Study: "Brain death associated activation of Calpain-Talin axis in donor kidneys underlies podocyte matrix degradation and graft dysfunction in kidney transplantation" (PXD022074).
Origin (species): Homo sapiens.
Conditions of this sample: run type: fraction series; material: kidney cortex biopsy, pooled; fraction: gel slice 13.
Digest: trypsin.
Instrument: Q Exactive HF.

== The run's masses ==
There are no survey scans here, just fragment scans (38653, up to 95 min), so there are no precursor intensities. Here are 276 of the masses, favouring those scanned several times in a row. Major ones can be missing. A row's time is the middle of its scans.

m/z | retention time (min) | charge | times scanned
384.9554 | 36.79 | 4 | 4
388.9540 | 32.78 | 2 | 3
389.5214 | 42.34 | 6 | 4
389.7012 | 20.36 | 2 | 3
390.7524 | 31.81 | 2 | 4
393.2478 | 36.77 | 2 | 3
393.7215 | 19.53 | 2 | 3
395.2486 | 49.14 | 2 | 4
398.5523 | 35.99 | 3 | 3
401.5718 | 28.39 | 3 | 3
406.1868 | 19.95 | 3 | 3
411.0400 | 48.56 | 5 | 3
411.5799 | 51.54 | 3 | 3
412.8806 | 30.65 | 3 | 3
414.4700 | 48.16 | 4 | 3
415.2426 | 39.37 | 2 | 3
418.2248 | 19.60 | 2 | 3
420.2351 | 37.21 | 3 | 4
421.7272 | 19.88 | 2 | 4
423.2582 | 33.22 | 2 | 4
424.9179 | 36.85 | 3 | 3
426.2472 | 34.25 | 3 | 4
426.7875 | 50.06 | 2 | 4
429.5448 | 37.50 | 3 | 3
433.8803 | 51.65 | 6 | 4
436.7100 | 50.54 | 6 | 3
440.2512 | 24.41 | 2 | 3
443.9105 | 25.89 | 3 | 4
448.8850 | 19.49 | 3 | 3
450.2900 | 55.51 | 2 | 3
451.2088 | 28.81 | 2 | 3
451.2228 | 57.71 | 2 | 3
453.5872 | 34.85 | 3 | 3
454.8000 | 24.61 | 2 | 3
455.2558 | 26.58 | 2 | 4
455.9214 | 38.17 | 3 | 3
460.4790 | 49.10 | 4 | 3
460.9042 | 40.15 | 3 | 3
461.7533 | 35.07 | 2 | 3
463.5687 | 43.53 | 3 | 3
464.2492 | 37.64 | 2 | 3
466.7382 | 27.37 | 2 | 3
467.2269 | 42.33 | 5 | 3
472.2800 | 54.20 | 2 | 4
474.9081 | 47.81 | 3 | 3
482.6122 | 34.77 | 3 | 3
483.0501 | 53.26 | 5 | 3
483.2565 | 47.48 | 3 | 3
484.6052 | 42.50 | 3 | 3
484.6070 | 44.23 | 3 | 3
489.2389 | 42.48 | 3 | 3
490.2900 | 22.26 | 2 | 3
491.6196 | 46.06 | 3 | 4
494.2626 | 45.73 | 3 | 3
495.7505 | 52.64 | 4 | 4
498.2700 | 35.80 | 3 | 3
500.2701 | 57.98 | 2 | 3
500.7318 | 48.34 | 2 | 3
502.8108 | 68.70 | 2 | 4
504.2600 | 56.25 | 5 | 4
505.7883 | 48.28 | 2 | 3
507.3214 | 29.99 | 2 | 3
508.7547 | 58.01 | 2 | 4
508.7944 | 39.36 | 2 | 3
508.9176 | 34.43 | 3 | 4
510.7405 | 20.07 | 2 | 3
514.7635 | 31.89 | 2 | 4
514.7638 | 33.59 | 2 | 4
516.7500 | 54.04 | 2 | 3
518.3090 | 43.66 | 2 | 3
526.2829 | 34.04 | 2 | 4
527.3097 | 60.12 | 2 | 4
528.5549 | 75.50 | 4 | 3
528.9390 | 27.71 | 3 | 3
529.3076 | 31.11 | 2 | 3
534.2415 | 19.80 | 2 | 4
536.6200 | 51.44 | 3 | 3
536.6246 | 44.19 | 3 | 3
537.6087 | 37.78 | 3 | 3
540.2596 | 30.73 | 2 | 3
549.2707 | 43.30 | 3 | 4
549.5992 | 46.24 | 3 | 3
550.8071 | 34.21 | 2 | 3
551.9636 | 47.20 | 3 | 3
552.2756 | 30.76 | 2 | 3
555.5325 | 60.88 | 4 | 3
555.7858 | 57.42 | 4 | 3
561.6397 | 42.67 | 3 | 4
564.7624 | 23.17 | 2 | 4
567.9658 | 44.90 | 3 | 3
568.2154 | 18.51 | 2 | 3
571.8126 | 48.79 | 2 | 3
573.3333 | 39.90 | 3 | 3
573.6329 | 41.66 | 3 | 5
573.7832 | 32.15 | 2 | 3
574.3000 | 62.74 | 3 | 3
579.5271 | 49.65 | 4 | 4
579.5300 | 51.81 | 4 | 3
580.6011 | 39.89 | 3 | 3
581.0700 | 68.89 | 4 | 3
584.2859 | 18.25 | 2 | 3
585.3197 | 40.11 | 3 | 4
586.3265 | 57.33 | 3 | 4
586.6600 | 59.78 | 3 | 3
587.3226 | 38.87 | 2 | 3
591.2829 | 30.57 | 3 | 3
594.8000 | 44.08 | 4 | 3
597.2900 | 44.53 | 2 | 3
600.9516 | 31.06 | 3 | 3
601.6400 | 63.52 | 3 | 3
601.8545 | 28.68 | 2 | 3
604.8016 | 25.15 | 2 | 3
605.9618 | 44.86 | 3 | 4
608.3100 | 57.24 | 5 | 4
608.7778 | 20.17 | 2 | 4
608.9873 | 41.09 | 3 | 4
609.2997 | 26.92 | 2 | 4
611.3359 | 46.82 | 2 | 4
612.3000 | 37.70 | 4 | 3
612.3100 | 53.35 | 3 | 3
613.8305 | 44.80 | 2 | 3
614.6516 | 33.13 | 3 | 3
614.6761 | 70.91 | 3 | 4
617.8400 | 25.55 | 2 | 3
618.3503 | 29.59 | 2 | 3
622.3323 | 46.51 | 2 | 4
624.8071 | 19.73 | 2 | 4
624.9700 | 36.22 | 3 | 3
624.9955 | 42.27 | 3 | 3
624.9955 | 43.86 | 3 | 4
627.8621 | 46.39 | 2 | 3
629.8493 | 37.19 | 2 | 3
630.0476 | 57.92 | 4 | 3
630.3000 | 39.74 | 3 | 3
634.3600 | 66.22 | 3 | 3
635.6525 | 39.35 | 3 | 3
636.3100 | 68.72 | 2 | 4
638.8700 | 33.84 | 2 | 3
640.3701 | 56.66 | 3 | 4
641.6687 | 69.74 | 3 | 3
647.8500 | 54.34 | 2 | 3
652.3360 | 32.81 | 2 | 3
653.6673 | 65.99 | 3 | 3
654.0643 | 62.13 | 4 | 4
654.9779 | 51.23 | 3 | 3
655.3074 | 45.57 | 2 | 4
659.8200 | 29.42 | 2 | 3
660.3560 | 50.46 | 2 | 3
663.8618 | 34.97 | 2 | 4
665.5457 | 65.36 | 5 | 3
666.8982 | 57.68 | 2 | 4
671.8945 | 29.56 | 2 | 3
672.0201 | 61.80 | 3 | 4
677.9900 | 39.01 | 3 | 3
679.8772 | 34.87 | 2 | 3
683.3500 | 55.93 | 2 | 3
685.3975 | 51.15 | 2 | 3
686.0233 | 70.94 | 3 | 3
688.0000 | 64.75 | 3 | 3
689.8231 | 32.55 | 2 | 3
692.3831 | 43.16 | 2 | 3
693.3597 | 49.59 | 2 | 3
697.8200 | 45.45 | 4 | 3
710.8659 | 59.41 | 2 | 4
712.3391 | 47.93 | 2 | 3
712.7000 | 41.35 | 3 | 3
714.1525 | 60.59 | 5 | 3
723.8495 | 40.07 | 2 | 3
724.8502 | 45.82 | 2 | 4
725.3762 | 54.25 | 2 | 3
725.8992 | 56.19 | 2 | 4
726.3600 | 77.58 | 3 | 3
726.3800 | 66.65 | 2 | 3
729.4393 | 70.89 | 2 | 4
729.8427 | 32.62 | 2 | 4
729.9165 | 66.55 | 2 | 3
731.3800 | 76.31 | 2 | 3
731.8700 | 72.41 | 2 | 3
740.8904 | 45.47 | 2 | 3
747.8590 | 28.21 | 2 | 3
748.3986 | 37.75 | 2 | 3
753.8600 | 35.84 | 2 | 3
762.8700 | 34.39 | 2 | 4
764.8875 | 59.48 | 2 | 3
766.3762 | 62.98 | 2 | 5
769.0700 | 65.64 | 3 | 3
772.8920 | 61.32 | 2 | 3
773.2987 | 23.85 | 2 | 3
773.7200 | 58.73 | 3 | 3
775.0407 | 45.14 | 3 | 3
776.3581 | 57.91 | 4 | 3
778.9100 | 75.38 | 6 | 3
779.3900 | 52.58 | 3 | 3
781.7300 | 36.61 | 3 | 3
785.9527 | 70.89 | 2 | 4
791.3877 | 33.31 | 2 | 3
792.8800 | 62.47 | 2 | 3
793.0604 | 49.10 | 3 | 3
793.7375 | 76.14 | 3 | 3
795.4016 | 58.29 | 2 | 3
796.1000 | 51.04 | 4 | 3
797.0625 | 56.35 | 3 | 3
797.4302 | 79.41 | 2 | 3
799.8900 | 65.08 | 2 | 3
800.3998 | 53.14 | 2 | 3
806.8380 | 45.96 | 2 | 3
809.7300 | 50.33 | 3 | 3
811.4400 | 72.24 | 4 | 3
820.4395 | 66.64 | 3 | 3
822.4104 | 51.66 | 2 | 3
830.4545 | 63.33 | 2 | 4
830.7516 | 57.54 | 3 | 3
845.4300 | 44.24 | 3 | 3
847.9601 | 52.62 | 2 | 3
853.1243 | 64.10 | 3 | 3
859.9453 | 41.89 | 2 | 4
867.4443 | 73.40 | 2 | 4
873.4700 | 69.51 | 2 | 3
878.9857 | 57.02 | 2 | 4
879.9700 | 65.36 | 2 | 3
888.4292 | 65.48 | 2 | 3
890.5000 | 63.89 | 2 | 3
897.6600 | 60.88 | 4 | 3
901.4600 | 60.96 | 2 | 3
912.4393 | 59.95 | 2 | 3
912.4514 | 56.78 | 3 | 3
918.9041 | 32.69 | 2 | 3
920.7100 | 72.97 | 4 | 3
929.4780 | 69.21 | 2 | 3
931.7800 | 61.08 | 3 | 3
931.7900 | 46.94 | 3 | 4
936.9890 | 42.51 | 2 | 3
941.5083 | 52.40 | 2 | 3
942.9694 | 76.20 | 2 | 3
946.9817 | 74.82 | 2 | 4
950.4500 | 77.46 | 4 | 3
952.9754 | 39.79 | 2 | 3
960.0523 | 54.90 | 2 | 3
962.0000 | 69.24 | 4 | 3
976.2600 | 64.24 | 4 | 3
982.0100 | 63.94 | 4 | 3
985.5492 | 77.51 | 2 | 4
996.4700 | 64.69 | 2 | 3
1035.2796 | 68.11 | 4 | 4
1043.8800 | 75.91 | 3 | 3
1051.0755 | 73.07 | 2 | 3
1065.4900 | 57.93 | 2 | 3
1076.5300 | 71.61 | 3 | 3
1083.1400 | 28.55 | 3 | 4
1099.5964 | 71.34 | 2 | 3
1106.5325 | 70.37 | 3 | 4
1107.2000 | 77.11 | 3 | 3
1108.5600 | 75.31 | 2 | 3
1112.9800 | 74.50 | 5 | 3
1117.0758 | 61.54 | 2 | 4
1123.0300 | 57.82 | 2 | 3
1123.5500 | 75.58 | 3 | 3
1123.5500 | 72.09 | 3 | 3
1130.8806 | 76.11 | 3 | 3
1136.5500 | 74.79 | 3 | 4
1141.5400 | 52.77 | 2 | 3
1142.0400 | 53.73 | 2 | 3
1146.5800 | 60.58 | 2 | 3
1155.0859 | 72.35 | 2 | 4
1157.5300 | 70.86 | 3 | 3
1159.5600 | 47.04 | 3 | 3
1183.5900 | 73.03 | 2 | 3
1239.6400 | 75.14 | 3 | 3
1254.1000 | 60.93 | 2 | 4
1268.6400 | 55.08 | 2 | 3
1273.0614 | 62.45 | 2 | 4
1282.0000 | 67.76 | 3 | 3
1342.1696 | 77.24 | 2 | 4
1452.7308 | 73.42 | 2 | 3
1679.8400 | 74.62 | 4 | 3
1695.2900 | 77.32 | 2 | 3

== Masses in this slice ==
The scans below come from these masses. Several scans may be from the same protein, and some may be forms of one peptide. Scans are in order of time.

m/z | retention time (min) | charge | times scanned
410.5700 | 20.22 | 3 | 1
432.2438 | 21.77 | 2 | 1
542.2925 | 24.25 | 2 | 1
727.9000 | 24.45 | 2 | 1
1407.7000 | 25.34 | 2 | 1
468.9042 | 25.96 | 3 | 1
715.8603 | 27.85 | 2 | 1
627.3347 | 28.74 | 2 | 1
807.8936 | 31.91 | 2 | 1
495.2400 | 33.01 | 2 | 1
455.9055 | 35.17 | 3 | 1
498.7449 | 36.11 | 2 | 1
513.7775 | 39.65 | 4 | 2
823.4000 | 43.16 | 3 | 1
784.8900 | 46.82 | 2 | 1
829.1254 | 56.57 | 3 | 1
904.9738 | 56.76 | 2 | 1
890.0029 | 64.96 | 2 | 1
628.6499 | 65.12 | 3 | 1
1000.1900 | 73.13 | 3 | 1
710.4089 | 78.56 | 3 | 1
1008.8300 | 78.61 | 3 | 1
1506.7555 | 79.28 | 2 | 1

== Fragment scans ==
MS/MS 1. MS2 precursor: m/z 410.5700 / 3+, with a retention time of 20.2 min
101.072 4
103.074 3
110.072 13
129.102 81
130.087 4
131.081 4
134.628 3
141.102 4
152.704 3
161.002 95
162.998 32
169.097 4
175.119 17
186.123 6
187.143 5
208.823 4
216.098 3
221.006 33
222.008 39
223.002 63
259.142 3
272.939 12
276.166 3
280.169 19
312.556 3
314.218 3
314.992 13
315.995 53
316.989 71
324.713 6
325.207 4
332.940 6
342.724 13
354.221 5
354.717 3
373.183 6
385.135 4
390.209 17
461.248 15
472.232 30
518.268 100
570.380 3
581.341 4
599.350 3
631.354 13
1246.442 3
Potential peptides:
1. GKKPSTLGANTR (0.99)
From: UDP-glucuronosyltransferase 2A3 (UGT2A3, Q6UWM9)
Fragment ions:
101.072 4 n/a
103.074 3 n/a
110.072 13 n/a
129.102 81 n/a
130.087 4 n/a
131.081 4 n/a
134.628 3 n/a
141.102 4 n/a
152.704 3 n/a
161.002 95 n/a
162.998 32 n/a
169.097 4 b(2)-NH3
175.119 17 y(1)
186.123 6 b(2)
187.143 5 n/a
208.823 4 n/a
216.098 3 n/a
221.006 33 n/a
222.008 39 n/a
223.002 63 n/a
259.142 3 y(2)-NH3
272.939 12 n/a
276.166 3 y(2)
280.169 19 n/a
312.556 3 n/a
314.218 3 b(3)
314.992 13 n/a
315.995 53 n/a
316.989 71 n/a
324.713 6 n/a
325.207 4 n/a
332.940 6 n/a
342.724 13 n/a
354.221 5 n/a
354.717 3 n/a
373.183 6 y(3)-NH3
385.135 4 n/a
390.209 17 y(3)
461.248 15 y(4)
472.232 30 n/a
518.268 100 y(5)
570.380 3 n/a
581.341 4 b(6)-H2O
599.350 3 b(6)
631.354 13 y(6)
1246.442 3 n/a

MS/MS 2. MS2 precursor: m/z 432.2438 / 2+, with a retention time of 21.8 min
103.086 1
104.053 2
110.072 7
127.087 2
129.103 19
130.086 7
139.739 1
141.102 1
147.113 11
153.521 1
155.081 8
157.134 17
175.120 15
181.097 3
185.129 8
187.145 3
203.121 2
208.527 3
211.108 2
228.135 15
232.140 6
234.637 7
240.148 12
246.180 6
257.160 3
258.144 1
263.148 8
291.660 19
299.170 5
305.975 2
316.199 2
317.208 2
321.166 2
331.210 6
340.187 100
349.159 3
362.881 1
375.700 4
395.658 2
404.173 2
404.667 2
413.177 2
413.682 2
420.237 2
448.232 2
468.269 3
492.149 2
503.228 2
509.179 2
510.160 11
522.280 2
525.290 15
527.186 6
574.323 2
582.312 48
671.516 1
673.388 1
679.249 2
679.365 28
Potential peptides:
1. LAPGGHVGR (0.90)
From: Large ribosomal subunit protein uL4 (RPL4, P36578)
Fragment ions:
103.086 1 n/a
104.053 2 n/a
110.072 7 immonium H
127.087 2 int(PG-CO)
129.103 19 n/a
130.086 7 n/a
139.739 1 n/a
141.102 1 n/a
147.113 11 n/a
153.521 1 n/a
155.081 8 int(PG)
157.134 17 a(2)
175.120 15 y(1)
181.097 3 n/a
185.129 8 b(2)
187.145 3 n/a
203.121 2 n/a
208.527 3 n/a
211.108 2 n/a
228.135 15 n/a
232.140 6 y(2)
234.637 7 y(4)++
240.148 12 n/a
246.180 6 n/a
257.160 3 n/a
258.144 1 b(6)-H2O++
263.148 8 y(5)++
291.660 19 y(6)++
299.170 5 n/a
305.975 2 n/a
316.199 2 n/a
317.208 2 n/a
321.166 2 n/a
331.210 6 y(3)
340.187 100 y(7)++
349.159 3 n/a
362.881 1 n/a
375.700 4 y(8)++
395.658 2 n/a
404.173 2 n/a
404.667 2 n/a
413.177 2 n/a
413.682 2 n/a
420.237 2 n/a
448.232 2 int(PGGHV)
468.269 3 y(4)
492.149 2 n/a
503.228 2 n/a
509.179 2 n/a
510.160 11 n/a
522.280 2 n/a
525.290 15 y(5)
527.186 6 n/a
574.323 2 n/a
582.312 48 y(6)
671.516 1 n/a
673.388 1 n/a
679.249 2 n/a
679.365 28 y(7)

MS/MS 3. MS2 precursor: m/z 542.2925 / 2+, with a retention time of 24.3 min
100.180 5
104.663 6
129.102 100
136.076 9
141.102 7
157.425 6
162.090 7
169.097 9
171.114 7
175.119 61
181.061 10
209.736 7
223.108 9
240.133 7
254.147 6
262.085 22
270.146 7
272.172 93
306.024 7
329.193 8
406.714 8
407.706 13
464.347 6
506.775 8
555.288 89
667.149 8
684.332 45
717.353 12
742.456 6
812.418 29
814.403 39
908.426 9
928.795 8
Potential peptides:
1. ASLKEPEGPR (0.99)
From: Probable cysteine--tRNA ligase, mitochondrial (CARS2, Q9HA77)
Fragment ions:
100.180 5 n/a
104.663 6 n/a
129.102 100 n/a
136.076 9 n/a
141.102 7 n/a
157.425 6 n/a
162.090 7 n/a
169.097 9 n/a
171.114 7 n/a
175.119 61 y(1)
181.061 10 n/a
209.736 7 n/a
223.108 9 n/a
240.133 7 n/a
254.147 6 b(3)-H2O
262.085 22 n/a
270.146 7 n/a
272.172 93 y(2)
306.024 7 n/a
329.193 8 y(3)
406.714 8 b(8)++
407.706 13 n/a
464.347 6 n/a
506.775 8 y(9)++
555.288 89 y(5)
667.149 8 n/a
684.332 45 y(6)
717.353 12 n/a
742.456 6 n/a
812.418 29 b(8)
814.403 39 n/a
908.426 9 n/a
928.795 8 n/a

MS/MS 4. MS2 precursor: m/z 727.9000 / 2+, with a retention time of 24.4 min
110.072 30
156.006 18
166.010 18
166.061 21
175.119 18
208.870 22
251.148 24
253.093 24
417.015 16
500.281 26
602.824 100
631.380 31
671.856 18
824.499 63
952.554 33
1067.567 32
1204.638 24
Potential peptides:
1. IHHDQPVKPLDR (0.99)
From: UDP-glucuronosyltransferase 2A3 (UGT2A3, Q6UWM9) (or a close relative)
Fragment ions:
110.072 30 immonium H
156.006 18 n/a
166.010 18 n/a
166.061 21 n/a
175.119 18 y(1)
208.870 22 n/a
251.148 24 b(2)
253.093 24 int(HD)
417.015 16 n/a
500.281 26 y(4)
602.824 100 y(10)++
631.380 31 n/a
671.856 18 n/a
824.499 63 y(7)
952.554 33 y(8)
1067.567 32 y(9)
1204.638 24 y(10)

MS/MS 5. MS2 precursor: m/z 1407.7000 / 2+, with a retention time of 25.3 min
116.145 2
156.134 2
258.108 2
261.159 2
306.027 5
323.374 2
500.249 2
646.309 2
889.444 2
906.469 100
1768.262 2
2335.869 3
Potential peptides: no confident match

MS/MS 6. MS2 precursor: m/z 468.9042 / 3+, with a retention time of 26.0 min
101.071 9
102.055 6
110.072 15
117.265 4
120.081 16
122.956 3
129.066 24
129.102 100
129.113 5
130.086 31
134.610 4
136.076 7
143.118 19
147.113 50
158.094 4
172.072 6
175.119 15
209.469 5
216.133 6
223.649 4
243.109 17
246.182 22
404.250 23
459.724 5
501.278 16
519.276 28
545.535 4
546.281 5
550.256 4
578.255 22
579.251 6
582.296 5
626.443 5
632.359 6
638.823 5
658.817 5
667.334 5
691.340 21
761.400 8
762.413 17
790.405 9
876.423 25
Potential peptides:
1. AGNASKDEIDSAVK (0.99)
From: Tryptophan--tRNA ligase, cytoplasmic (WARS1, P23381)
Fragment ions:
101.071 9 a(2)
102.055 6 immonium E
110.072 15 n/a
117.265 4 n/a
120.081 16 n/a
122.956 3 n/a
129.066 24 b(2)
129.102 100 y(1)-H2O
129.113 5 n/a
130.086 31 y(1)-NH3
134.610 4 n/a
136.076 7 n/a
143.118 19 n/a
147.113 50 y(1)
158.094 4 n/a
172.072 6 int(GN)
175.119 15 n/a
209.469 5 n/a
216.133 6 int(SK)
223.649 4 n/a
243.109 17 b(3)
246.182 22 y(2)
404.250 23 y(4)
459.724 5 n/a
501.278 16 n/a
519.276 28 y(5)
545.535 4 n/a
546.281 5 y(10)++
550.256 4 n/a
578.255 22 n/a
579.251 6 n/a
582.296 5 n/a
626.443 5 n/a
632.359 6 y(6)
638.823 5 y(12)++
658.817 5 y(13)-NH3++
667.334 5 y(13)++
691.340 21 n/a
761.400 8 y(7)
762.413 17 n/a
790.405 9 n/a
876.423 25 y(8)

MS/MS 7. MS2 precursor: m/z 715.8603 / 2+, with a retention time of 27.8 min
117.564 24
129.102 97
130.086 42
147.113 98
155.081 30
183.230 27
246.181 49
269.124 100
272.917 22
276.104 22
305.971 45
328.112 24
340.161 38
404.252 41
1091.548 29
Potential peptides:
1. [+26.0157]-AGNASKDEIDSAVK (0.40)
2. none of these (0.60)
From: Tryptophan--tRNA ligase, cytoplasmic (WARS1, P23381), if the peptide is right
Fragment ions:
117.564 24 n/a
129.102 97 y(1)-H2O
130.086 42 y(1)-NH3
147.113 98 y(1)
155.081 30 b(2)
183.230 27 n/a
246.181 49 y(2)
269.124 100 b(3)
272.917 22 n/a
276.104 22 n/a
305.971 45 n/a
328.112 24 n/a
340.161 38 b(4)
404.252 41 y(4)
1091.548 29 y(10)

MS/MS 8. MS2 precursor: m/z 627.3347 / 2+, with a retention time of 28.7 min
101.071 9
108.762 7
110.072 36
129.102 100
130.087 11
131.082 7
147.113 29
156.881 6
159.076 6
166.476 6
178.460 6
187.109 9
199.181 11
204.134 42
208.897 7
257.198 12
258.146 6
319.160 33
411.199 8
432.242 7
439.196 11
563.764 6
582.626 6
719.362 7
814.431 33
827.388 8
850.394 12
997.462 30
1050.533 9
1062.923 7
Potential peptides:
1. KKFMGTELN[+0.9840]GK (0.99)
From: D-3-phosphoglycerate dehydrogenase (PHGDH, O43175)
Fragment ions:
101.071 9 n/a
108.762 7 n/a
110.072 36 n/a
129.102 100 y(1)-H2O
130.087 11 y(1)-NH3
131.082 7 int(GT-CO)
147.113 29 y(1)
156.881 6 n/a
159.076 6 int(GT)
166.476 6 n/a
178.460 6 n/a
187.109 9 y(2)-NH3
199.181 11 n/a
204.134 42 y(2)
208.897 7 n/a
257.198 12 b(2)
258.146 6 n/a
319.160 33 y(3)
411.199 8 n/a
432.242 7 y(4)
439.196 11 n/a
563.764 6 n/a
582.626 6 n/a
719.362 7 y(7)
814.431 33 n/a
827.388 8 n/a
850.394 12 y(8)
997.462 30 y(9)
1050.533 9 b(9)
1062.923 7 n/a

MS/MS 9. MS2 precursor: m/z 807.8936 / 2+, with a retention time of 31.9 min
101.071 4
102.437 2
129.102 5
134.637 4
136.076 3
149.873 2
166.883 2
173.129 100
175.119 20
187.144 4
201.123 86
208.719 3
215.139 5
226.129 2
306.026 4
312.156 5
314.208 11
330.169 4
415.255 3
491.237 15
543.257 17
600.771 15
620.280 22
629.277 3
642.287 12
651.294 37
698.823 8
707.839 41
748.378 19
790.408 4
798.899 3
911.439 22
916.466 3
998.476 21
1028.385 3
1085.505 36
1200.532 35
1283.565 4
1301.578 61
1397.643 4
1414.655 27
Potential peptides:
1. TVITDSSYKENAMR (0.99)
From: UDP-glucuronosyltransferase 2A3 (UGT2A3, Q6UWM9)
Fragment ions:
101.071 4 n/a
102.437 2 n/a
129.102 5 n/a
134.637 4 n/a
136.076 3 immonium Y
149.873 2 n/a
166.883 2 n/a
173.129 100 a(2)
175.119 20 y(1)
187.144 4 int(IT-CO)
201.123 86 b(2)
208.719 3 n/a
215.139 5 int(IT)
226.129 2 n/a
306.026 4 n/a
312.156 5 int(ITD-H2O)
314.208 11 b(3)
330.169 4 int(ITD)
415.255 3 b(4)
491.237 15 y(4)
543.257 17 y(9)++
600.771 15 y(10)++
620.280 22 y(5)
629.277 3 n/a
642.287 12 y(11)-H2O++
651.294 37 y(11)++
698.823 8 y(12)-H2O++
707.839 41 y(12)++
748.378 19 y(6)
790.408 4 n/a
798.899 3 n/a
911.439 22 y(7)
916.466 3 n/a
998.476 21 y(8)
1028.385 3 n/a
1085.505 36 y(9)
1200.532 35 y(10)
1283.565 4 y(11)-H2O
1301.578 61 y(11)
1397.643 4 y(12)-NH3
1414.655 27 y(12)

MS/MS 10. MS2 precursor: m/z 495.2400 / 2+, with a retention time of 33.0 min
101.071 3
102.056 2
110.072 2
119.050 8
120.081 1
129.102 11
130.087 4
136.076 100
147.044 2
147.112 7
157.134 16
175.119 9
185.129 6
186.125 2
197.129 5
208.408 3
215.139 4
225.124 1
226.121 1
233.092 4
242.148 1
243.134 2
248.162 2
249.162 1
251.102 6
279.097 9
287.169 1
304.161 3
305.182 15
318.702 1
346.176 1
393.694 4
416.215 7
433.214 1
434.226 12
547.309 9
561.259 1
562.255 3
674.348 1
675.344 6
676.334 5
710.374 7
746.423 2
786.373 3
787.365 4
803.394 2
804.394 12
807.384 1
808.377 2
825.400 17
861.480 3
Potential peptides:
1. WQLEEER (0.85)
2. none of these (0.15)
From: Trichohyalin (TCHH, Q07283)
Fragment ions:
101.071 3 immonium Q
102.056 2 immonium E
110.072 2 n/a
119.050 8 n/a
120.081 1 n/a
129.102 11 n/a
130.087 4 n/a
136.076 100 n/a
147.044 2 n/a
147.112 7 n/a
157.134 16 n/a
175.119 9 y(1)
185.129 6 n/a
186.125 2 n/a
197.129 5 n/a
208.408 3 n/a
215.139 4 n/a
225.124 1 n/a
226.121 1 n/a
233.092 4 n/a
242.148 1 n/a
243.134 2 n/a
248.162 2 n/a
249.162 1 n/a
251.102 6 n/a
279.097 9 n/a
287.169 1 n/a
304.161 3 y(2)
305.182 15 n/a
318.702 1 n/a
346.176 1 n/a
393.694 4 y(6)-NH3++
416.215 7 n/a
433.214 1 y(3)
434.226 12 n/a
547.309 9 n/a
561.259 1 n/a
562.255 3 y(4)
674.348 1 n/a
675.344 6 y(5)
676.334 5 n/a
710.374 7 n/a
746.423 2 n/a
786.373 3 y(6)-NH3
787.365 4 n/a
803.394 2 y(6)
804.394 12 n/a
807.384 1 n/a
808.377 2 n/a
825.400 17 n/a
861.480 3 n/a

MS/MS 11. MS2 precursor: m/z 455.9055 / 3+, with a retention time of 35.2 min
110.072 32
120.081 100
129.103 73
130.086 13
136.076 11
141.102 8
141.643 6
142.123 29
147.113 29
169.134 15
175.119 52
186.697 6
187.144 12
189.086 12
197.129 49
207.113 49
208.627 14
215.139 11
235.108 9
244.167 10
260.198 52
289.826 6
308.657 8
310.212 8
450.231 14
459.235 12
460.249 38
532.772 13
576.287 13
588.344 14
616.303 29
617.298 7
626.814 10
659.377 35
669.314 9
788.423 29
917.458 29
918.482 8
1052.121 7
Potential peptides:
1. ITSFEEAKGLDR (0.99)
From: Protein phosphatase 3 catalytic subunit alpha (PPP3CA, Q08209)
Fragment ions:
110.072 32 n/a
120.081 100 immonium F
129.103 73 n/a
130.086 13 n/a
136.076 11 n/a
141.102 8 n/a
141.643 6 n/a
142.123 29 n/a
147.113 29 n/a
169.134 15 n/a
175.119 52 y(1)
186.697 6 n/a
187.144 12 a(2)
189.086 12 int(TS)
197.129 49 b(2)-H2O
207.113 49 int(SF-CO)
208.627 14 n/a
215.139 11 b(2)
235.108 9 int(SF)
244.167 10 n/a
260.198 52 n/a
289.826 6 n/a
308.657 8 n/a
310.212 8 n/a
450.231 14 p-NH3+++
459.235 12 y(8)++
460.249 38 y(4)
532.772 13 y(9)++
576.287 13 y(10)++
588.344 14 y(5)
616.303 29 n/a
617.298 7 n/a
626.814 10 y(11)++
659.377 35 y(6)
669.314 9 n/a
788.423 29 y(7)
917.458 29 y(8)
918.482 8 n/a
1052.121 7 n/a

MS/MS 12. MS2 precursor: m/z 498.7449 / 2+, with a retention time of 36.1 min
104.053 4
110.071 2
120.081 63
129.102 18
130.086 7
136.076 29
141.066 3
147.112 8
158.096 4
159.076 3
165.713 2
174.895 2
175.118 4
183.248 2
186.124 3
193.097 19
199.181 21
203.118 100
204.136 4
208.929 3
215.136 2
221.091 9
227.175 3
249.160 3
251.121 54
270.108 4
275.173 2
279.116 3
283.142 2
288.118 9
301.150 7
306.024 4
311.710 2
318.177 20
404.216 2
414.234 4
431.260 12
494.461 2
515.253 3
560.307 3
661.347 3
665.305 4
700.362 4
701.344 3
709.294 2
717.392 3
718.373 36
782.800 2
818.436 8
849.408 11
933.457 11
Potential peptides:
1. FMGTELNGK (0.99)
From: D-3-phosphoglycerate dehydrogenase (PHGDH, O43175)
Fragment ions:
104.053 4 immonium M
110.071 2 n/a
120.081 63 immonium F
129.102 18 y(1)-H2O
130.086 7 y(1)-NH3
136.076 29 n/a
141.066 3 int(GT-H2O)
147.112 8 y(1)
158.096 4 n/a
159.076 3 int(GT)
165.713 2 n/a
174.895 2 n/a
175.118 4 n/a
183.248 2 n/a
186.124 3 y(2)-H2O
193.097 19 n/a
199.181 21 n/a
203.118 100 n/a
204.136 4 y(2)
208.929 3 n/a
215.136 2 n/a
221.091 9 n/a
227.175 3 n/a
249.160 3 n/a
251.121 54 a(2)
270.108 4 int(GTE-H2O)
275.173 2 n/a
279.116 3 b(2)
283.142 2 n/a
288.118 9 int(GTE)
301.150 7 y(3)-NH3
306.024 4 n/a
311.710 2 n/a
318.177 20 y(3)
404.216 2 n/a
414.234 4 y(4)-NH3
431.260 12 y(4)
494.461 2 n/a
515.253 3 n/a
560.307 3 y(5)
661.347 3 y(6)
665.305 4 n/a
700.362 4 y(7)-H2O
701.344 3 y(7)-NH3
709.294 2 n/a
717.392 3 n/a
718.373 36 y(7)
782.800 2 n/a
818.436 8 n/a
849.408 11 y(8)
933.457 11 n/a

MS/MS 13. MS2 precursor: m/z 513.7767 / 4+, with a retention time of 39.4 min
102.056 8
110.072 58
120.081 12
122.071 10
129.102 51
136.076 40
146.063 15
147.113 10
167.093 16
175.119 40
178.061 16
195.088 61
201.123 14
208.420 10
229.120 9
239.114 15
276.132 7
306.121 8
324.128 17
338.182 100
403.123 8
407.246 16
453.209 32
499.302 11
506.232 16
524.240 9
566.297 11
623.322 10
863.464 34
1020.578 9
Potential peptides:
1. GHEVTVLTHSKPSLIDYR (0.99)
From: UDP-glucuronosyltransferase 2A3 (UGT2A3, Q6UWM9)
Fragment ions:
102.056 8 immonium E
110.072 58 immonium H
120.081 12 n/a
122.071 10 n/a
129.102 51 n/a
136.076 40 immonium Y
146.063 15 n/a
147.113 10 n/a
167.093 16 a(2)
175.119 40 y(1)
178.061 16 n/a
195.088 61 b(2)
201.123 14 int(VT)
208.420 10 n/a
229.120 9 int(EV)
239.114 15 int(TH)
276.132 7 n/a
306.121 8 b(3)-H2O
324.128 17 b(3)
338.182 100 y(2)
403.123 8 n/a
407.246 16 n/a
453.209 32 y(3)
499.302 11 n/a
506.232 16 b(5)-H2O
524.240 9 b(5)
566.297 11 y(4)
623.322 10 b(6)
863.464 34 y(7)
1020.578 9 n/a

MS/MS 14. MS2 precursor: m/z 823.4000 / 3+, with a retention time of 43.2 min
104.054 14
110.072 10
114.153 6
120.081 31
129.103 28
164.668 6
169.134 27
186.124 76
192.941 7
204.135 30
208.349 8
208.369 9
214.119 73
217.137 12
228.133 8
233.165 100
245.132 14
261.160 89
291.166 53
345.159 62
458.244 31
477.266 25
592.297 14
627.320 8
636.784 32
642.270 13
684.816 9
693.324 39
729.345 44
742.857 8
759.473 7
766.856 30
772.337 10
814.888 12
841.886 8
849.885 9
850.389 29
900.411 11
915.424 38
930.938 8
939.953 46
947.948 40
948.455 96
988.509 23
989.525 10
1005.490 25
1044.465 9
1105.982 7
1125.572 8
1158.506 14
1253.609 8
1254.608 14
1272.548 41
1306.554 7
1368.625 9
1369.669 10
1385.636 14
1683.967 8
Potential peptides: unknown

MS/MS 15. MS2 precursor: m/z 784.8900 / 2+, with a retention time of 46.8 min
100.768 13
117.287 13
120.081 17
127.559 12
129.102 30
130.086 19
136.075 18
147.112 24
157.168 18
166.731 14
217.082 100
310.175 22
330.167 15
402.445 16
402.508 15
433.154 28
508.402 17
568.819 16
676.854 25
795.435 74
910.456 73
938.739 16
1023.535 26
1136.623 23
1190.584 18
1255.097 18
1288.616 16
Potential peptides:
1. SETDLLDIRSEYK (0.90)
From: Annexin A11 (ANXA11, P50995)
Fragment ions:
100.768 13 n/a
117.287 13 n/a
120.081 17 n/a
127.559 12 n/a
129.102 30 y(1)-H2O
130.086 19 y(1)-NH3
136.075 18 immonium Y
147.112 24 y(1)
157.168 18 n/a
166.731 14 n/a
217.082 100 b(2)
310.175 22 y(2)
330.167 15 int(TDL)
402.445 16 n/a
402.508 15 n/a
433.154 28 b(4)
508.402 17 n/a
568.819 16 y(9)++
676.854 25 y(11)++
795.435 74 y(6)
910.456 73 y(7)
938.739 16 n/a
1023.535 26 y(8)
1136.623 23 y(9)
1190.584 18 n/a
1255.097 18 n/a
1288.616 16 n/a

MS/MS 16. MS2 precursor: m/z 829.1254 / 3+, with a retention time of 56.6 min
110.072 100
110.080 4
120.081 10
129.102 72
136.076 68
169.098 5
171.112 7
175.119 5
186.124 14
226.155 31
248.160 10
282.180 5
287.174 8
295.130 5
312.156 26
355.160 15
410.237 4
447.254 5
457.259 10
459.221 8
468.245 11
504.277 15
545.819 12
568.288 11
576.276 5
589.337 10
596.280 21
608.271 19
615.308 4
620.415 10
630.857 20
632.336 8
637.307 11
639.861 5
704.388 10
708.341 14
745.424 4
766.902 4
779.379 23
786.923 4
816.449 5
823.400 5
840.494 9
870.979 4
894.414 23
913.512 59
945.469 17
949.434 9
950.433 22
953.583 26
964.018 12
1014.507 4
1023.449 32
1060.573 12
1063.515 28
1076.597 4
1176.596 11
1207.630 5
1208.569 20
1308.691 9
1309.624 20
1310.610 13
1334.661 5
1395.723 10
Potential peptides:
1. IGYPKPALLHSTFFPALQGAQTK (0.99)
From: Tryptophan--tRNA ligase, cytoplasmic (WARS1, P23381)
Fragment ions:
110.072 100 immonium H
110.080 4 n/a
120.081 10 immonium F
129.102 72 y(1)-H2O
136.076 68 immonium Y
169.098 5 int(PA)
171.112 7 b(2)
175.119 5 n/a
186.124 14 n/a
226.155 31 int(PK)
248.160 10 y(2)
282.180 5 int(PAL)
287.174 8 n/a
295.130 5 n/a
312.156 26 n/a
355.160 15 n/a
410.237 4 int(PALQ)
447.254 5 y(4)
457.259 10 y(9)++
459.221 8 n/a
468.245 11 n/a
504.277 15 y(5)
545.819 12 b(10)++
568.288 11 n/a
576.276 5 n/a
589.337 10 b(11)++
596.280 21 n/a
608.271 19 n/a
615.308 4 y(6)-NH3
620.415 10 int(PKPALL)
630.857 20 b(12)-H2O++
632.336 8 y(6)
637.307 11 n/a
639.861 5 b(12)++
704.388 10 b(13)-H2O++
708.341 14 n/a
745.424 4 y(7)
766.902 4 y(14)++
779.379 23 n/a
786.923 4 b(14)++
816.449 5 y(8)
823.400 5 n/a
840.494 9 b(8)
870.979 4 b(16)++
894.414 23 n/a
913.512 59 y(9)
945.469 17 n/a
949.434 9 n/a
950.433 22 n/a
953.583 26 b(9)
964.018 12 y(18)++
1014.507 4 n/a
1023.449 32 n/a
1060.573 12 y(10)
1063.515 28 n/a
1076.597 4 y(20)++
1176.596 11 n/a
1207.630 5 y(11)
1208.569 20 n/a
1308.691 9 y(12)
1309.624 20 n/a
1310.610 13 n/a
1334.661 5 n/a
1395.723 10 y(13)

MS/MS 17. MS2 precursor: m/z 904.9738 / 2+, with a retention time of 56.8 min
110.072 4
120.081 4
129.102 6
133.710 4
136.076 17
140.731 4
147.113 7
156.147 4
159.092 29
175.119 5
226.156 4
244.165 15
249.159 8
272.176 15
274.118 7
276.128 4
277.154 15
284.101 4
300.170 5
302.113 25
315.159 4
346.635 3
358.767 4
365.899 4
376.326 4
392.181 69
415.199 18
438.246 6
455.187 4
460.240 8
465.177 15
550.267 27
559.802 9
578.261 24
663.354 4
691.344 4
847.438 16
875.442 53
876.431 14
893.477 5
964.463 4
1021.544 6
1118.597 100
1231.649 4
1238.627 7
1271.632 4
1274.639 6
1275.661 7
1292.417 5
Potential peptides:
1. LYDWIPQNDLLGHPK (0.99)
From: UDP-glucuronosyltransferase 2A3 (UGT2A3, Q6UWM9)
Fragment ions:
110.072 4 immonium H
120.081 4 n/a
129.102 6 y(1)-H2O
133.710 4 n/a
136.076 17 immonium Y
140.731 4 n/a
147.113 7 y(1)
156.147 4 n/a
159.092 29 immonium W
175.119 5 n/a
226.156 4 y(2)-H2O
244.165 15 y(2)
249.159 8 a(2)
272.176 15 int(WI-CO)
274.118 7 int(DW-CO)
276.128 4 n/a
277.154 15 b(2)
284.101 4 n/a
300.170 5 int(WI)
302.113 25 int(DW)
315.159 4 n/a
346.635 3 n/a
358.767 4 n/a
365.899 4 n/a
376.326 4 n/a
392.181 69 b(3)
415.199 18 int(DWI)
438.246 6 y(4)
455.187 4 int(PQND)
460.240 8 n/a
465.177 15 int(YDW)
550.267 27 a(4)
559.802 9 y(10)++
578.261 24 b(4)
663.354 4 a(5)
691.344 4 b(5)
847.438 16 n/a
875.442 53 n/a
876.431 14 n/a
893.477 5 y(8)
964.463 4 n/a
1021.544 6 y(9)
1118.597 100 y(10)
1231.649 4 n/a
1238.627 7 n/a
1271.632 4 n/a
1274.639 6 n/a
1275.661 7 n/a
1292.417 5 n/a

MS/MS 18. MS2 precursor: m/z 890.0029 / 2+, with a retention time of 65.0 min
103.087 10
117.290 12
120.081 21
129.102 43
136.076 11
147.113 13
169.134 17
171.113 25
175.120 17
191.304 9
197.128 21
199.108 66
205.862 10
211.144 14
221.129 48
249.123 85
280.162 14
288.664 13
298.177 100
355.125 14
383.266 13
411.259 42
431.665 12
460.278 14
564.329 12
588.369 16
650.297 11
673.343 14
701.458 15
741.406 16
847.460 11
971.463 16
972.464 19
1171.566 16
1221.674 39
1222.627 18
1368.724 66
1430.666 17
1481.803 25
Potential peptides:
1. TPVLFDIYEIKEAIK (0.99)
From: Annexin A11 (ANXA11, P50995)
Fragment ions:
103.087 10 n/a
117.290 12 n/a
120.081 21 immonium F
129.102 43 y(1)-H2O
136.076 11 immonium Y
147.113 13 y(1)
169.134 17 int(PV-CO)
171.113 25 a(2)
175.120 17 n/a
191.304 9 n/a
197.128 21 int(PV)
199.108 66 b(2)
205.862 10 n/a
211.144 14 n/a
221.129 48 n/a
249.123 85 n/a
280.162 14 b(3)-H2O
288.664 13 n/a
298.177 100 b(3)
355.125 14 n/a
383.266 13 a(4)
411.259 42 b(4)
431.665 12 n/a
460.278 14 y(4)
564.329 12 n/a
588.369 16 y(5)
650.297 11 n/a
673.343 14 b(6)
701.458 15 y(6)
741.406 16 y(12)++
847.460 11 n/a
971.463 16 n/a
972.464 19 n/a
1171.566 16 n/a
1221.674 39 y(10)
1222.627 18 n/a
1368.724 66 y(11)
1430.666 17 n/a
1481.803 25 y(12)

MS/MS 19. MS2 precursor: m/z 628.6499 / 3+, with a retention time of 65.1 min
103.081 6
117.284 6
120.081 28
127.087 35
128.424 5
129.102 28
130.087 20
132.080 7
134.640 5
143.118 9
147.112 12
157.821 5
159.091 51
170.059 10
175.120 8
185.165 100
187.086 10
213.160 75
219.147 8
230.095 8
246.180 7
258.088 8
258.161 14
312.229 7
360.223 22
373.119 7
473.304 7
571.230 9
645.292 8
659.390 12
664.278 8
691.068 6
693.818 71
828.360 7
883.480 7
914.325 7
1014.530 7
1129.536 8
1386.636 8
Potential peptides:
1. VLVWPC[+57.0215]DMSHWLNVK (0.99)
From: UDP-glucuronosyltransferase 2A3 (UGT2A3, Q6UWM9)
Fragment ions:
103.081 6 n/a
117.284 6 n/a
120.081 28 n/a
127.087 35 n/a
128.424 5 n/a
129.102 28 y(1)-H2O
130.087 20 y(1)-NH3
132.080 7 n/a
134.640 5 n/a
143.118 9 n/a
147.112 12 y(1)
157.821 5 n/a
159.091 51 immonium W
170.059 10 n/a
175.120 8 n/a
185.165 100 a(2)
187.086 10 n/a
213.160 75 b(2)
219.147 8 n/a
230.095 8 n/a
246.180 7 y(2)
258.088 8 n/a
258.161 14 n/a
312.229 7 b(3)
360.223 22 y(3)
373.119 7 int(PC[+57.0215]D)
473.304 7 y(4)
571.230 9 n/a
645.292 8 y(10)++
659.390 12 y(5)
664.278 8 n/a
691.068 6 n/a
693.818 71 y(11)++
828.360 7 n/a
883.480 7 y(7)
914.325 7 n/a
1014.530 7 y(8)
1129.536 8 y(9)
1386.636 8 y(11)

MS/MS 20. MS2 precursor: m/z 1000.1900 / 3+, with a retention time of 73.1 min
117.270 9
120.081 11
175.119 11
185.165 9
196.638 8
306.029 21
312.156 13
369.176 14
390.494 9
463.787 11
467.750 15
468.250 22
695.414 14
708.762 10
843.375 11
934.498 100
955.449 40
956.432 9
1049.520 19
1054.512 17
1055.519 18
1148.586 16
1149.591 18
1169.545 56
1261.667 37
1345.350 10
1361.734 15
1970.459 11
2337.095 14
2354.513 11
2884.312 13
Potential peptides:
1. DFVDHIDLVDPVDGVVLVDPEYLKER picked at isotope +2 (0.90)
From: Beta-arrestin-1 (ARRB1, P49407)
Fragment ions:
117.270 9 n/a
120.081 11 immonium F
175.119 11 y(1)
185.165 9 n/a
196.638 8 n/a
306.029 21 n/a
312.156 13 int(VDP)
369.176 14 int(PVDG)
390.494 9 n/a
463.787 11 n/a
467.750 15 y(7)++
468.250 22 y(7)++ M+1
695.414 14 n/a
708.762 10 n/a
843.375 11 n/a
934.498 100 y(7)
955.449 40 b(8)
956.432 9 n/a
1049.520 19 y(8)
1054.512 17 b(9)
1055.519 18 b(9) M+1
1148.586 16 y(9)
1149.591 18 y(9) M+1
1169.545 56 b(10)
1261.667 37 y(10)
1345.350 10 n/a
1361.734 15 n/a
1970.459 11 n/a
2337.095 14 n/a
2354.513 11 n/a
2884.312 13 n/a

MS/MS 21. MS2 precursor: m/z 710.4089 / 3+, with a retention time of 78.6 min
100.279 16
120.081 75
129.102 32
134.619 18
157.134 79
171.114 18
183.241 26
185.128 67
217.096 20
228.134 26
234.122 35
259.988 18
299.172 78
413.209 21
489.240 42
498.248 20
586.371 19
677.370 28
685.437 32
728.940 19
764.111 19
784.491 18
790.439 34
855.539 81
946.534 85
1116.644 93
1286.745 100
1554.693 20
Potential peptides:
1. LANFGGLAVGLGLGVLAEMAKK (0.90)
From: Atypical kinase COQ8B, mitochondrial (COQ8B, Q96D53)
Fragment ions:
100.279 16 n/a
120.081 75 immonium F
129.102 32 y(1)-H2O
134.619 18 n/a
157.134 79 a(2)
171.114 18 int(GL)
183.241 26 n/a
185.128 67 b(2)
217.096 20 n/a
228.134 26 int(GGL)
234.122 35 n/a
259.988 18 n/a
299.172 78 b(3)
413.209 21 n/a
489.240 42 n/a
498.248 20 n/a
586.371 19 n/a
677.370 28 y(6)
685.437 32 n/a
728.940 19 y(15)++
764.111 19 n/a
784.491 18 n/a
790.439 34 y(7)
855.539 81 n/a
946.534 85 y(9)
1116.644 93 y(11)
1286.745 100 y(13)
1554.693 20 n/a

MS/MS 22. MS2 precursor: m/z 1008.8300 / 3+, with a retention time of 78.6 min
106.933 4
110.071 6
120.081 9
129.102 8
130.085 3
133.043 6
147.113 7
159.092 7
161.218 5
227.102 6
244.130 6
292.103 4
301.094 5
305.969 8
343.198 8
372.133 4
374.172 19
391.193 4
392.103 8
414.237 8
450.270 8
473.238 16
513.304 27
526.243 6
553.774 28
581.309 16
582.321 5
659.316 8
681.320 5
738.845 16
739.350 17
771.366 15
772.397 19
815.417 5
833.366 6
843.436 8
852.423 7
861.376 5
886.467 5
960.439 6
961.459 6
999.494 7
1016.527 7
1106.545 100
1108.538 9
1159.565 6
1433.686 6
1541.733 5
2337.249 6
Potential peptides:
1. DKVAVPEFVWLAAC[+57.0215]C[+57.0215]AVPGGGWAMGFVK picked at isotope +2 (0.90)
From: Endonuclease domain-containing 1 protein (ENDOD1, O94919)
Fragment ions:
106.933 4 n/a
110.071 6 n/a
120.081 9 immonium F
129.102 8 y(1)-H2O
130.085 3 y(1)-NH3
133.043 6 immonium C(cam)
147.113 7 y(1)
159.092 7 immonium W
161.218 5 n/a
227.102 6 b(2)-NH3
244.130 6 b(2)
292.103 4 n/a
301.094 5 n/a
305.969 8 n/a
343.198 8 b(3)
372.133 4 n/a
374.172 19 int(PEF)
391.193 4 n/a
392.103 8 int(AC[+57.0215]C[+57.0215])
414.237 8 b(4)
450.270 8 y(4)
473.238 16 int(VPEF)
513.304 27 b(5)
526.243 6 int(PGGGWA)
553.774 28 y(11)++
581.309 16 y(5)
582.321 5 n/a
659.316 8 int(PEFVW)
681.320 5 n/a
738.845 16 n/a
739.350 17 n/a
771.366 15 n/a
772.397 19 n/a
815.417 5 n/a
833.366 6 n/a
843.436 8 n/a
852.423 7 n/a
861.376 5 y(17)-NH3++
886.467 5 b(8)
960.439 6 n/a
961.459 6 n/a
999.494 7 n/a
1016.527 7 n/a
1106.545 100 y(11)
1108.538 9 n/a
1159.565 6 n/a
1433.686 6 n/a
1541.733 5 n/a
2337.249 6 n/a

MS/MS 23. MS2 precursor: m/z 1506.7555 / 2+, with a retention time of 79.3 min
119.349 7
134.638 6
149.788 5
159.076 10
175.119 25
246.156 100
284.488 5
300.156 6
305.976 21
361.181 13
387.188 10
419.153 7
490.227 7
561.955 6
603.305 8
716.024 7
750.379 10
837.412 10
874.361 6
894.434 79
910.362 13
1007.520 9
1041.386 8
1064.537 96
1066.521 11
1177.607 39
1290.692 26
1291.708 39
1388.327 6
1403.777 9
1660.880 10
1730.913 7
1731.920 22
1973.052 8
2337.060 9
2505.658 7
Potential peptides:
1. SAIDYSDSAMLQAQQLLLGLGSFLEDAR (0.99)
From: Probable cysteine--tRNA ligase, mitochondrial (CARS2, Q9HA77)
Fragment ions:
119.349 7 n/a
134.638 6 n/a
149.788 5 n/a
159.076 10 b(2)
175.119 25 y(1)
246.156 100 y(2)
284.488 5 n/a
300.156 6 int(AID)
305.976 21 n/a
361.181 13 y(3)
387.188 10 b(4)
419.153 7 n/a
490.227 7 y(4)
561.955 6 n/a
603.305 8 y(5)
716.024 7 n/a
750.379 10 y(6)
837.412 10 y(7)
874.361 6 n/a
894.434 79 y(8)
910.362 13 b(9)
1007.520 9 y(9)
1041.386 8 n/a
1064.537 96 y(10)
1066.521 11 n/a
1177.607 39 y(11)
1290.692 26 y(12)
1291.708 39 n/a
1388.327 6 n/a
1403.777 9 y(13)
1660.880 10 n/a
1730.913 7 y(16)
1731.920 22 n/a
1973.052 8 n/a
2337.060 9 n/a
2505.658 7 n/a

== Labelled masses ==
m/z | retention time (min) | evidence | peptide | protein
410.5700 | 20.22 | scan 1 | GKKPSTLGANTR | UGT2A3
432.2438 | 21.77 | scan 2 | LAPGGHVGR | RPL4
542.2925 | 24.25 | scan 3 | ASLKEPEGPR | CARS2
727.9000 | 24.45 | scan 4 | IHHDQPVKPLDR | UGT2A3 (or a close relative)
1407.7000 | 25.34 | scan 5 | unlabelled | -
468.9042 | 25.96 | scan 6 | AGNASKDEIDSAVK | WARS1
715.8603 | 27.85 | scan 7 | [+26.0157]-AGNASKDEIDSAVK (only a guess) | WARS1, if the peptide is right
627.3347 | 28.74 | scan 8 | KKFMGTELN[+0.9840]GK | PHGDH
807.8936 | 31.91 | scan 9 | TVITDSSYKENAMR | UGT2A3
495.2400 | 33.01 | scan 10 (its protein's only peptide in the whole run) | WQLEEER | TCHH (rests on one peptide)
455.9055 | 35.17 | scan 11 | ITSFEEAKGLDR | PPP3CA
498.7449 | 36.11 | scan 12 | FMGTELNGK | PHGDH
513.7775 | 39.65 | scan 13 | GHEVTVLTHSKPSLIDYR | UGT2A3
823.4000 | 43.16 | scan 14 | unlabelled | -
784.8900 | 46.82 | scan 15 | SETDLLDIRSEYK | ANXA11
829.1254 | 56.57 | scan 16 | IGYPKPALLHSTFFPALQGAQTK | WARS1
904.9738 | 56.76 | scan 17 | LYDWIPQNDLLGHPK | UGT2A3
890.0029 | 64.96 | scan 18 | TPVLFDIYEIKEAIK | ANXA11
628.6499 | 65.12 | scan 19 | VLVWPC[+57.0215]DMSHWLNVK | UGT2A3
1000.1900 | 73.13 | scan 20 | DFVDHIDLVDPVDGVVLVDPEYLKER picked at isotope +2 | ARRB1
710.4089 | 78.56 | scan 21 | LANFGGLAVGLGLGVLAEMAKK | COQ8B
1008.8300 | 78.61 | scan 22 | DKVAVPEFVWLAAC[+57.0215]C[+57.0215]AVPGGGWAMGFVK picked at isotope +2 | ENDOD1
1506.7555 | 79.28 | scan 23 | SAIDYSDSAMLQAQQLLLGLGSFLEDAR | CARS2

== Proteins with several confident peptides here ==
- Scans 1, 4, 9, 13, 17 and 19: 6 peptides of UDP-glucuronosyltransferase 2A3 (UGT2A3, Q6UWM9). These scans cover residues 26-40, 50-67, 339-365, 429-442 and 446-457 of its 527 residues. 1 of the peptides could also come from a close relative.
- Scans 3 and 23: 2 peptides of Probable cysteine--tRNA ligase, mitochondrial (CARS2, Q9HA77). These scans cover residues 351-378 and 436-445 of its 564 residues.
- Scans 6 and 16: 2 peptides of Tryptophan--tRNA ligase, cytoplasmic (WARS1, P23381). These scans cover residues 28-41 and 327-349 of its 471 residues. Scan 7 may belong here too.
- Scans 8 and 12: 2 peptides of D-3-phosphoglycerate dehydrogenase (PHGDH, O43175). These scans cover residues 136-146 of its 533 residues.
- Scans 15 and 18: 2 peptides of Annexin A11 (ANXA11, P50995). These scans cover residues 272-286 and 462-474 of its 505 residues.